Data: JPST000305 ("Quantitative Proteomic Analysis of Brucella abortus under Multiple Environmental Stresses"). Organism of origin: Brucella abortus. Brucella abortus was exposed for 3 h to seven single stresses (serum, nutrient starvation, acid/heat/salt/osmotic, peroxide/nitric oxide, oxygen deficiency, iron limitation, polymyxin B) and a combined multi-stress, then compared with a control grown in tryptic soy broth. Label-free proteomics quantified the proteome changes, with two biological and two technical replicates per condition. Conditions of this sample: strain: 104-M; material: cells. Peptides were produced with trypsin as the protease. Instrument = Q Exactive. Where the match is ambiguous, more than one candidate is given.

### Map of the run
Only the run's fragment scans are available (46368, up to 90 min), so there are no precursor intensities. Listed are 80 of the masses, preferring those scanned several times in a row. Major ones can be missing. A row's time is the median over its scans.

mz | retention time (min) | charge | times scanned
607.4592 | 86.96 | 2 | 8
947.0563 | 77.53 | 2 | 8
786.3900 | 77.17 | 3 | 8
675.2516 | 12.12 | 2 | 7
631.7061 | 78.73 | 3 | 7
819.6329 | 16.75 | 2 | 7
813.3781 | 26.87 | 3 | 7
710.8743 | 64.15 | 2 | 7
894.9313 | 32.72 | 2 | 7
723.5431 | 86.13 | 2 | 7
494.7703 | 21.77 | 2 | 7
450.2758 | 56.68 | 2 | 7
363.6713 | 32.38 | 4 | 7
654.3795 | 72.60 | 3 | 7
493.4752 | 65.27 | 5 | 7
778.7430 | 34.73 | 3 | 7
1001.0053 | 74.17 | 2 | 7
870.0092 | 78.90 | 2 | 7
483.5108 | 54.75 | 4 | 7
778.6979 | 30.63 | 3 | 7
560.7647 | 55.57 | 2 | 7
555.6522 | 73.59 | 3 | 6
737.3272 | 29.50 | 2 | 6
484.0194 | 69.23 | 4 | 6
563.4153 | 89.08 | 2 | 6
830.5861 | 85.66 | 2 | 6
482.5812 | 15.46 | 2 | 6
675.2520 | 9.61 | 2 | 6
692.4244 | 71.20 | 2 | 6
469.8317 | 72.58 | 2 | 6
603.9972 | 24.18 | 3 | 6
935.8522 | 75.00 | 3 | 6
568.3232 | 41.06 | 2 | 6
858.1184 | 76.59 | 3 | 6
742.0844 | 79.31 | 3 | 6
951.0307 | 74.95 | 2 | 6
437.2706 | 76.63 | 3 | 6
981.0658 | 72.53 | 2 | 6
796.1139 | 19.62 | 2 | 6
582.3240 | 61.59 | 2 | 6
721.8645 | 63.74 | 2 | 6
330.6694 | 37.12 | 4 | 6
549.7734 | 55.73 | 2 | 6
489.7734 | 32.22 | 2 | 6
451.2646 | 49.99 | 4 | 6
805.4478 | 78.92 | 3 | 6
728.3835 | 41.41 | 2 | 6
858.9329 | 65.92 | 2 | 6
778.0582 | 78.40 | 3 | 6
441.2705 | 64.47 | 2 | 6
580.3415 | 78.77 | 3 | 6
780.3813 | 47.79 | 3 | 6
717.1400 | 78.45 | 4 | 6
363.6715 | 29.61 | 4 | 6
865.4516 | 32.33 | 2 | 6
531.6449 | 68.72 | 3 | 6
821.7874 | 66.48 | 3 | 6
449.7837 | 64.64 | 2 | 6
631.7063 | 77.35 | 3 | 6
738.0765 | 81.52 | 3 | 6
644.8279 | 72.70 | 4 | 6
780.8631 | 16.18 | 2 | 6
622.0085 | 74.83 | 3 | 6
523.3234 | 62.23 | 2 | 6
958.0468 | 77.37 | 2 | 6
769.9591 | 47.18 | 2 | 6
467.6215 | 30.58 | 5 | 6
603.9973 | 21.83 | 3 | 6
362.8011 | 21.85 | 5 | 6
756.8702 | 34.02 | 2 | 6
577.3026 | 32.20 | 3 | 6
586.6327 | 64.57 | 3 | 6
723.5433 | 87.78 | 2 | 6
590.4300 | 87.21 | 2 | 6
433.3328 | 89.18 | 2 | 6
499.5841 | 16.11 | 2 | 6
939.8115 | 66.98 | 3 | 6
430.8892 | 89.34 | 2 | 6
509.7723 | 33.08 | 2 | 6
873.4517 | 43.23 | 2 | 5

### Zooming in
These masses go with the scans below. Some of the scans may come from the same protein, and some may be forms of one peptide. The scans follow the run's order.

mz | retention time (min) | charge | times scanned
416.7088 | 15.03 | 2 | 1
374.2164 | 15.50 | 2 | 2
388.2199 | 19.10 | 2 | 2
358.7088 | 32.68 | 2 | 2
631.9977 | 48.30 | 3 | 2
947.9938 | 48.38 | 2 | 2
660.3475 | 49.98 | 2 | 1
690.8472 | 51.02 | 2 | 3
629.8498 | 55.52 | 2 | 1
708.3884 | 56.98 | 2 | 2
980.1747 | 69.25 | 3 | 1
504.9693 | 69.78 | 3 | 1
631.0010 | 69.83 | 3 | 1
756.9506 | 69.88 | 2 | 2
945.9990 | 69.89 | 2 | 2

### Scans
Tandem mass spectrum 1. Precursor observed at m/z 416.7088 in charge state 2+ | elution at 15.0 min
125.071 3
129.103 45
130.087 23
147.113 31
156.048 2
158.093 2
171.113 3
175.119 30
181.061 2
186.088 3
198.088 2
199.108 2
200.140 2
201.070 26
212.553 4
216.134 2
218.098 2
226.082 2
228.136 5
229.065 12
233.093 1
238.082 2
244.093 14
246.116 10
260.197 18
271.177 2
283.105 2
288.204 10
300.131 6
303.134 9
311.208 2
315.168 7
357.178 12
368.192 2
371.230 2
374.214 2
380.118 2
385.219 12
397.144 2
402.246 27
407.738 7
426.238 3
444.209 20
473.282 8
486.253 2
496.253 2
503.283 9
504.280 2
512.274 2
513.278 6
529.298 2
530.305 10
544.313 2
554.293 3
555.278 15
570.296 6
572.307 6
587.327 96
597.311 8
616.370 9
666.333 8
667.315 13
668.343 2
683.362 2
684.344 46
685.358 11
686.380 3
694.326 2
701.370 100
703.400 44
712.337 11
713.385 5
Likeliest peptide: MNGQNIR
Confidence in the match: high
From: Small ribosomal subunit protein uS10 (rpsJ, Q57CQ7)
Marked peaks:
ion	m/z
y1-17	158.093
y1	175.119
internal GQ	186.088
internal NI-28	200.140
a2	218.098
internal NI	228.136
b2-17	229.065
y2-17	271.177
y2	288.204
internal NGQ	300.131
y3-17	385.219
y3	402.246
y4-17	513.278
y4	530.305
y5-17	570.296
y5	587.327
y6-17	684.344
y6	701.370
Probable co-eluting peptide: KSLNEIK, charge 2, m/z 416.25; its peaks: y1 147.113, b2 216.134, y2 260.197, y4 503.283, b5 572.307, y5 616.370, y6 703.400

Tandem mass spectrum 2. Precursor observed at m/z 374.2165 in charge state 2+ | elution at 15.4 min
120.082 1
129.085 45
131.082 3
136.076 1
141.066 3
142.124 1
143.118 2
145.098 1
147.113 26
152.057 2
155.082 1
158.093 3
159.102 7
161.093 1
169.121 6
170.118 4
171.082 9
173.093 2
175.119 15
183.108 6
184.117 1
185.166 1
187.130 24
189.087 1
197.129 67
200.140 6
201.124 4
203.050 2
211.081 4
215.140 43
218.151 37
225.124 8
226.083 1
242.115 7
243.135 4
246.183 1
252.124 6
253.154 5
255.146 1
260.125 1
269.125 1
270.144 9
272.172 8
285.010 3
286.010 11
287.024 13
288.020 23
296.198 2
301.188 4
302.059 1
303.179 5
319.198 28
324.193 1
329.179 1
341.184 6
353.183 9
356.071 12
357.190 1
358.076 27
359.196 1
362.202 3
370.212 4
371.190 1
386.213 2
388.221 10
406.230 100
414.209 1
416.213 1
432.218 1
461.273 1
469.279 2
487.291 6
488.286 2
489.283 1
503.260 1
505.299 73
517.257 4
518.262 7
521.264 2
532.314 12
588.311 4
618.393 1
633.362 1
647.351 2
Likeliest peptide: EIVSTAK
Confidence in the match: high
From: Small ribosomal subunit protein uS10 (rpsJ, Q57CQ7)
Marked peaks:
ion	m/z
internal TA-28	145.098
y1	147.113
internal TA-18	155.082
internal ST-28	161.093
internal TA	173.093
internal ST	189.087
y2-18	200.140
y2-17	201.124
a2	215.140
y2	218.151
b2-18	225.124
internal STA-18	242.115
b2	243.135
y5^2+	253.154
internal STA	260.125
y3-18	301.188
y3	319.198
b3-18	324.193
internal VSTA	359.196
y4-18	388.221
y4	406.230
y5-18	487.291
y5	505.299
Probable co-eluting peptide: ITAVSQK, charge 2, m/z 373.72; its peaks: y3 362.202, y4 461.273, y5 532.314, y6 633.362

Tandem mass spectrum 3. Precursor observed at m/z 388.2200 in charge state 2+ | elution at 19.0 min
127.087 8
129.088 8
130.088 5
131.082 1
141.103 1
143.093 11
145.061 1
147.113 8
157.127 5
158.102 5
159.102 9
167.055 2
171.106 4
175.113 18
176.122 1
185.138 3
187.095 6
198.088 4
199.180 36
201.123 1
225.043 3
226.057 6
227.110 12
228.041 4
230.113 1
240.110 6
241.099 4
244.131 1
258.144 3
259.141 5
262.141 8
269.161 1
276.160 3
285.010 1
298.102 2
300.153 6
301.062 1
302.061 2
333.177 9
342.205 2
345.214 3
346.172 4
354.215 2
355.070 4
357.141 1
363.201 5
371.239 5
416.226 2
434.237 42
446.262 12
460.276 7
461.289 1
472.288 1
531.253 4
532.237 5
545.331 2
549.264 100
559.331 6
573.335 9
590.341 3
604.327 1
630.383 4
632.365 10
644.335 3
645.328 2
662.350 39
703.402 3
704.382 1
Likeliest peptide: ILDASTR
Confidence in the match: high
From: Small ribosomal subunit protein uS10 (rpsJ, Q57CQ7)
Marked peaks:
ion	m/z
a2	199.180
y2-17	259.141
b3	342.205
y3-17	346.172
y3	363.201
y4-18	416.226
y4	434.237
y5-18	531.253
y5-17	532.237
y5	549.264
y6-18	644.335
y6-17	645.328
y6	662.350

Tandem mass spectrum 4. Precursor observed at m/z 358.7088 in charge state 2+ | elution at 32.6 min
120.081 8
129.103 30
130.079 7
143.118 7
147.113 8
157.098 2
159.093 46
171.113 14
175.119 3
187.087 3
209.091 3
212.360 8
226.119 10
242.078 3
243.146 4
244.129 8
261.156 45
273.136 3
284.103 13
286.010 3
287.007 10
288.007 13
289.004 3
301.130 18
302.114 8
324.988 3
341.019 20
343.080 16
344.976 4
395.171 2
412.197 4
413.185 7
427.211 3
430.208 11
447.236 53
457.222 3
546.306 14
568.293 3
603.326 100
Likeliest peptide: unassigned

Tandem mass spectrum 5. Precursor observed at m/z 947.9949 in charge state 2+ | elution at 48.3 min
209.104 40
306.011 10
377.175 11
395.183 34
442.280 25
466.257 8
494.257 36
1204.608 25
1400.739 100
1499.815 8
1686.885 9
Likeliest peptide: HAWVPVPGEGGHIDIGPR with an M+1 precursor
Confidence in the match: fairly high
From: Glucokinase (glk, P0CB37)
Marked peaks:
ion	m/z
b2	209.104
b3-18	377.175
b3	395.183
y4	442.280
a4	466.257
b4	494.257
y12	1204.608
y14	1400.739
y15	1499.815

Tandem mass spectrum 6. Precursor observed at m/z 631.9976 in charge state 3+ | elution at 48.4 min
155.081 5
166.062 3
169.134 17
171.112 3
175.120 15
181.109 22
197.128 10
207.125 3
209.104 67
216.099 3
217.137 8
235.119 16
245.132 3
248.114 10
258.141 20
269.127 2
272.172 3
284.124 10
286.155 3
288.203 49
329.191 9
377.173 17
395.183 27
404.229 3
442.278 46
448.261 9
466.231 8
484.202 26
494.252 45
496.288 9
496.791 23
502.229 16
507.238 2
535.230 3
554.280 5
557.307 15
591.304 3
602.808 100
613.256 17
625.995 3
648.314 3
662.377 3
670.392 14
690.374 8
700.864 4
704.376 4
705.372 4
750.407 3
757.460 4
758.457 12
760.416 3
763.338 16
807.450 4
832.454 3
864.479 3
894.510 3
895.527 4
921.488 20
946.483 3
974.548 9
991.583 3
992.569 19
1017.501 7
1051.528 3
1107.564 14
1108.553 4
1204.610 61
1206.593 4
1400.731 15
Likeliest peptide: HAWVPVPGEGGHIDIGPR
Confidence in the match: high
From: Glucokinase (glk, P0CB37)
Marked peaks:
ion	m/z
internal PG	155.081
internal VP-28	169.134
internal IG	171.112
y1	175.120
a2	181.109
internal VP	197.128
b2	209.104
y2	272.172
internal PGE	284.124
internal WV	286.155
y3	329.191
b3-18	377.173
b3	395.183
y7^2+	404.229
y4	442.278
b4	494.252
internal PGEGGH	535.230
y11^2+	554.280
y5	557.307
b5	591.304
y12^2+	602.808
parent-18^3+	625.995
a6	662.377
y6	670.392
b6	690.374
y14^2+	700.864
y15^2+	750.407
y7	807.450
y8	864.479
y9	921.488
y11	1107.564
y12	1204.610
b12-18	1206.593
y14	1400.731

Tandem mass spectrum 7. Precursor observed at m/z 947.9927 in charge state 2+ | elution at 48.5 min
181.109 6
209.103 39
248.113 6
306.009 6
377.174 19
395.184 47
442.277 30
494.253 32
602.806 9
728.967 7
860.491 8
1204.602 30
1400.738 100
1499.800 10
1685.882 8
Likeliest peptide: HAWVPVPGEGGHIDIGPR with an M+1 precursor
Confidence in the match: fairly high
From: Glucokinase (glk, P0CB37)
Marked peaks:
ion	m/z
a2	181.109
b2	209.103
b3-18	377.174
b3	395.184
y4	442.277
b4	494.253
y12^2+	602.806
y12	1204.602
y14	1400.738
y15	1499.800
y16	1685.882

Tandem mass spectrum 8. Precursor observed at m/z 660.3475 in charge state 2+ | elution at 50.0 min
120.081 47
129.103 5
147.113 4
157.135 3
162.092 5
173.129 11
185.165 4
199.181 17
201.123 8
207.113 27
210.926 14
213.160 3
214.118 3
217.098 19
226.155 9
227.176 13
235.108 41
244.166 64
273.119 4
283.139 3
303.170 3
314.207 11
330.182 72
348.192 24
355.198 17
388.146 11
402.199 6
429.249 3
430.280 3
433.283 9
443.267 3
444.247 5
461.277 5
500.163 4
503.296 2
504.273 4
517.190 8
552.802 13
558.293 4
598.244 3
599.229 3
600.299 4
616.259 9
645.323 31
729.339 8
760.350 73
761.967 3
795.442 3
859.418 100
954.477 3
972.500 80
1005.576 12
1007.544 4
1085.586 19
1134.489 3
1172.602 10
Likeliest peptide: FSILVDSNAEPK
Confidence in the match: high
From: Glucokinase (glk, P0CB37)
Marked peaks:
ion	m/z
F immonium	120.081
y1-18	129.103
y1	147.113
internal SI-28	173.129
internal LV-28	185.165
internal IL-28	199.181
internal SI	201.123
a2	207.113
internal LV	213.160
b2-18	217.098
y2-18	226.155
internal IL	227.176
b2	235.108
y2	244.166
internal SNA	273.119
internal SIL	314.207
b3-18	330.182
b3	348.192
y3-18	355.198
internal DSNA	388.146
a4	433.283
b4-18	443.267
y4	444.247
b4	461.277
y5	558.293
y6	645.323
y7	760.350
y8	859.418
y9	972.500
y10	1085.586

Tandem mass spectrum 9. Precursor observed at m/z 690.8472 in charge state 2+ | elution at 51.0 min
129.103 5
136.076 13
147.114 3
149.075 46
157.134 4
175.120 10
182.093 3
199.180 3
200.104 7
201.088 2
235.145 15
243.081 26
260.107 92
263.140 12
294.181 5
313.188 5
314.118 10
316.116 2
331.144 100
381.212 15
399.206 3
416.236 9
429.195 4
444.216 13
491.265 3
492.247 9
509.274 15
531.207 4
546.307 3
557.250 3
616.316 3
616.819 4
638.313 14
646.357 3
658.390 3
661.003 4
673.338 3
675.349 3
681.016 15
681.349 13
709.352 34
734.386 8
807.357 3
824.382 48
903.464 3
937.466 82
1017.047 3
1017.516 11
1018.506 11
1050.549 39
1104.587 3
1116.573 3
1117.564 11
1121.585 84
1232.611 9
Likeliest peptide: MQAIIDAEQSFK
Confidence in the match: high
From: Glucokinase (glk, P0CB37)
Marked peaks:
ion	m/z
y1-18	129.103
y1	147.114
internal QA	200.104
internal AE	201.088
b2-17	243.081
b2	260.107
y2	294.181
internal QAI	313.188
b3-17	314.118
internal DAE	316.116
b3	331.144
y3	381.212
y4-18	491.265
y4-17	492.247
y4	509.274
y11-18^2+	616.316
y11-17^2+	616.819
y5	638.313
y6	709.352
y7-17	807.357
y7	824.382
y8	937.466
y9	1050.549
y10	1121.585
y11-17	1232.611

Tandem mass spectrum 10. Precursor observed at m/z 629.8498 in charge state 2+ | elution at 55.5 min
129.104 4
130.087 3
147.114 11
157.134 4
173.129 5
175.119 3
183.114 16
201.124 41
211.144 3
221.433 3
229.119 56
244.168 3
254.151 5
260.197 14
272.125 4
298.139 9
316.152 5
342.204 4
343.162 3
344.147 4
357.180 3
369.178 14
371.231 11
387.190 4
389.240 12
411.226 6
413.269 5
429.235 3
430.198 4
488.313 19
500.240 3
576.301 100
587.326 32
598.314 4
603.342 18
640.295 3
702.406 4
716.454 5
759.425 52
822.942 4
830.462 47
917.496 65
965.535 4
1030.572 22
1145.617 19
Likeliest peptide: LDLSAGVDVEIK
Confidence in the match: high
From: Small ribosomal subunit protein uS10 (rpsJ, Q57CQ7)
Marked peaks:
ion	m/z
y1-18	129.104
y1-17	130.087
y1	147.114
a2	201.124
b2	229.119
y2	260.197
internal GVD	272.125
internal DLS-18	298.139
internal DLS	316.152
b3	342.204
internal AGVD	343.162
internal DVE	344.147
y3-18	371.231
internal DLSA	387.190
y3	389.240
b4-18	411.226
b4	429.235
y4	488.313
y5	603.342
y6	702.406
y7	759.425
y8	830.462
y9	917.496
y10	1030.572
y11	1145.617

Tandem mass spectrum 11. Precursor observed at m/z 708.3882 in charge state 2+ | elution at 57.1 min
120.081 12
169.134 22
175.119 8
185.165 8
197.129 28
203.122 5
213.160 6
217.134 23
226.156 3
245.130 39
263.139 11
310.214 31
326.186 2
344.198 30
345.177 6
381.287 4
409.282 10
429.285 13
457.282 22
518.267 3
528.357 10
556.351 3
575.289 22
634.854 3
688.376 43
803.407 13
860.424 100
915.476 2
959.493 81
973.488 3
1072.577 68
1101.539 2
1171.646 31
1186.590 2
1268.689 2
Likeliest peptide: FPVLVGDIGGTNAR
Confidence in the match: high
From: Glucokinase (glk, P0CB37)
Marked peaks:
ion	m/z
F immonium	120.081
internal PV-28	169.134
y1	175.119
internal VL-28	185.165
internal PV	197.129
internal VL	213.160
a2	217.134
b2	245.130
internal PVL	310.214
b3-18	326.186
b3	344.198
internal PVLV	409.282
a4	429.285
b4	457.282
y5	518.267
a5	528.357
b5	556.351
y6	575.289
y13^2+	634.854
y7	688.376
y8	803.407
y9	860.424
y10	959.493
y11	1072.577
y12	1171.646
y13	1268.689

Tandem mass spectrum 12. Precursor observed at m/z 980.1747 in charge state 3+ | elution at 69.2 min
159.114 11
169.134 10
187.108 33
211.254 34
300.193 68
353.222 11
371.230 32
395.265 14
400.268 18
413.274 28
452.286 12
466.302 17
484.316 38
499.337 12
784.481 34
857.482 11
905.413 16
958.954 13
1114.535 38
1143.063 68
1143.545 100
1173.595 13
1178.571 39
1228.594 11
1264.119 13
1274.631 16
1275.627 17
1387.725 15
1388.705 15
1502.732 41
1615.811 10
Likeliest peptide: SVILAVAGPVDGDEIDLTNC(+57.02)DWVVRPK
Confidence in the match: high
From: Glucokinase (glk, P0CB37)
Marked peaks:
ion	m/z
a2	159.114
b2	187.108
b3	300.193
b4-18	395.265
y3	400.268
b4	413.274
b5-18	466.302
b5	484.316
y4	499.337
y6	784.481
y16^2+	958.954
y19^2+	1114.535
y20^2+	1143.063
y9	1173.595
y21^2+	1178.571
y10	1274.631
y10 M+1	1275.627
y11	1387.725
y12	1502.732
y13	1615.811

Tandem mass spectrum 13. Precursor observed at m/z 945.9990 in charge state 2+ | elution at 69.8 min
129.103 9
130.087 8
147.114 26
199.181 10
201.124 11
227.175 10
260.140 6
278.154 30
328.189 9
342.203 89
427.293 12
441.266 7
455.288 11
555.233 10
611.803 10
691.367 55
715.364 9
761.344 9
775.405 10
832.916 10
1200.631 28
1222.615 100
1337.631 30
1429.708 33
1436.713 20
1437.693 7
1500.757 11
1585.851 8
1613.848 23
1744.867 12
Likeliest peptide: LLDIVDPTPQTVDALMK, carrying a sodium ion in place of a proton (+21.982 Da) at an undetermined site
Confidence in the match: fairly high
From: Small ribosomal subunit protein uS10 (rpsJ, Q57CQ7)
Marked peaks:
ion	m/z
y1-18	129.103
y1-17	130.087
y1	147.114
a2	199.181
internal TV	201.124
b2	227.175
y2	278.154
internal DIV	328.189
b3	342.203
a4	427.293
b4	455.288
b6	691.367
y14^2+	775.405
y15^2+	832.916
y11	1200.631
y12	1337.631
b13	1429.708
y13	1436.713
b14	1500.757
a15	1585.851
b15	1613.848
b16	1744.867

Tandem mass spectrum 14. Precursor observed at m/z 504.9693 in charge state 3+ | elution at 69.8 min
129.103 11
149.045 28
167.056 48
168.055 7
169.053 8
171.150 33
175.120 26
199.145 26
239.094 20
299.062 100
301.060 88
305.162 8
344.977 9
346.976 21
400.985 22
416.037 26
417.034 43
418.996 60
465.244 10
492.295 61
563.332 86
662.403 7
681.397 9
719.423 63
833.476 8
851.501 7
Likeliest peptide: VVLGPGTGLGVAGLFR
Confidence in the match: fairly high
From: Glucokinase (glk, P0CB37)
Marked peaks:
ion	m/z
a2	171.150
y1	175.120
b2	199.145
y2-17	305.162
y4	492.295
y5	563.332
y6	662.403
b8	681.397
y7	719.423
b10	851.501

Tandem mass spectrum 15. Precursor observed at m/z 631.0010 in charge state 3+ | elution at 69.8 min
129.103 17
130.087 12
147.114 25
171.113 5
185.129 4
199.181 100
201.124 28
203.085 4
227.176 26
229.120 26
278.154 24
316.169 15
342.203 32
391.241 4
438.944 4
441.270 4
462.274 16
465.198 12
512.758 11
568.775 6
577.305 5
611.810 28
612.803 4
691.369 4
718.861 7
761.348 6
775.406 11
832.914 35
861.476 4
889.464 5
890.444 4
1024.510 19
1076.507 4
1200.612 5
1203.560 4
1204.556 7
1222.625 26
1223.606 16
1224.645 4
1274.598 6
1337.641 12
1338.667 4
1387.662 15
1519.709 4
The same neutral mass as scan 13, at another charge and at about the same time. A modification may sit on another residue here, which would move the fragments between the two sites. The peaks in common include that scan's b2, b3, y1, y2, y12, y14^2+ and y15^2+.
Likeliest peptide: LLDIVDPTPQTVDALMK, carrying a sodium ion in place of a proton (+21.982 Da) at an undetermined site
Confidence in the match: fairly high
From: Small ribosomal subunit protein uS10 (rpsJ, Q57CQ7)
Marked peaks:
ion	m/z
y1-18	129.103
y1-17	130.087
y1	147.114
internal AL	185.129
a2	199.181
internal TV	201.124
b2	227.176
internal LD	229.120
y2	278.154
internal ALM	316.169
b3	342.203
y3	391.241
internal LDIV	441.270
y4	462.274
y9^2+	512.758
y11^2+	611.810
y13^2+	718.861
y14^2+	775.406
y15^2+	832.914
y16^2+	889.464
y9	1024.510
y11	1222.625
y12	1337.641

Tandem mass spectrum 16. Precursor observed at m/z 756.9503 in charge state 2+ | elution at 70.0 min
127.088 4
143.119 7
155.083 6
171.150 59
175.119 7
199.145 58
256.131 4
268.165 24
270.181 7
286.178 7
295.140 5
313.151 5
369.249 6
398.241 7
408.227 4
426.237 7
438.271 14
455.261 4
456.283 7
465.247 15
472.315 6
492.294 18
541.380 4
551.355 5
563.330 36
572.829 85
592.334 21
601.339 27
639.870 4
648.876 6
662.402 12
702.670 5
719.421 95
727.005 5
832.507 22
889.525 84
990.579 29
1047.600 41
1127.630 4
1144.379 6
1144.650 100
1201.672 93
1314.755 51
Same neutral mass as scan 14, in a different charge state and at about the same time. Recurring here: scan 14's b2, y1, y4, y5, y6 and y7.
Likeliest peptide: VVLGPGTGLGVAGLFR
Confidence in the match: high
From: Glucokinase (glk, P0CB37)
Marked peaks:
ion	m/z
internal GP-28	127.088
internal GP	155.083
a2	171.150
y1	175.119
b2	199.145
internal PGT	256.131
internal LGP	268.165
internal VLG	270.181
internal GPGT	313.151
b4	369.249
internal PGTGL	426.237
y4	492.294
y5	563.330
y12^2+	572.829
y13-18^2+	592.334
y13^2+	601.339
y14-18^2+	648.876
y6	662.402
y7	719.421
y8	832.507
y9	889.525
y10	990.579
y11	1047.600
y12-17	1127.630
y12	1144.650
y13	1201.672
y14	1314.755

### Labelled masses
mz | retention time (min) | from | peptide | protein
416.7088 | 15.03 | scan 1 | MNGQNIR | rpsJ
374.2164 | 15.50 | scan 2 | EIVSTAK | rpsJ
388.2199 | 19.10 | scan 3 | ILDASTR | rpsJ
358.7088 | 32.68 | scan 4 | unassigned | -
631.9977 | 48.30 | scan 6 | HAWVPVPGEGGHIDIGPR | glk
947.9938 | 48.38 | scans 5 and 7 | HAWVPVPGEGGHIDIGPR with an M+1 precursor | glk
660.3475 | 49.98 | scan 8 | FSILVDSNAEPK | glk
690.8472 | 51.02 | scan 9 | MQAIIDAEQSFK | glk
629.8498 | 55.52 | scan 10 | LDLSAGVDVEIK | rpsJ
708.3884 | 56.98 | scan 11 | FPVLVGDIGGTNAR | glk
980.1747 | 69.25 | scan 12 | SVILAVAGPVDGDEIDLTNC(+57.02)DWVVRPK | glk
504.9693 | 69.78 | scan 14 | VVLGPGTGLGVAGLFR | glk
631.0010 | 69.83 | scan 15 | LLDIVDPTPQTVDALMK with a sodium ion in place of a proton (+21.982 Da); the site is not settled | rpsJ
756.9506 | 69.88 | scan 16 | VVLGPGTGLGVAGLFR | glk
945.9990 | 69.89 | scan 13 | LLDIVDPTPQTVDALMK with a sodium ion in place of a proton (+21.982 Da) (unlocalised) | rpsJ

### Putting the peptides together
- Scans 1, 2, 3, 10, 13 and 15: 5 peptides of Small ribosomal subunit protein uS10 (rpsJ, Q57CQ7). These scans cover residues 1-7, 17-30 and 73-101 of its 102 residues.
- Scans 5, 6, 7, 8, 9, 11, 12, 14 and 16: 6 peptides of Glucokinase (glk, P0CB37). These scans cover residues 1-38, 69-95, 142-157 and 160-177 of its 343 residues.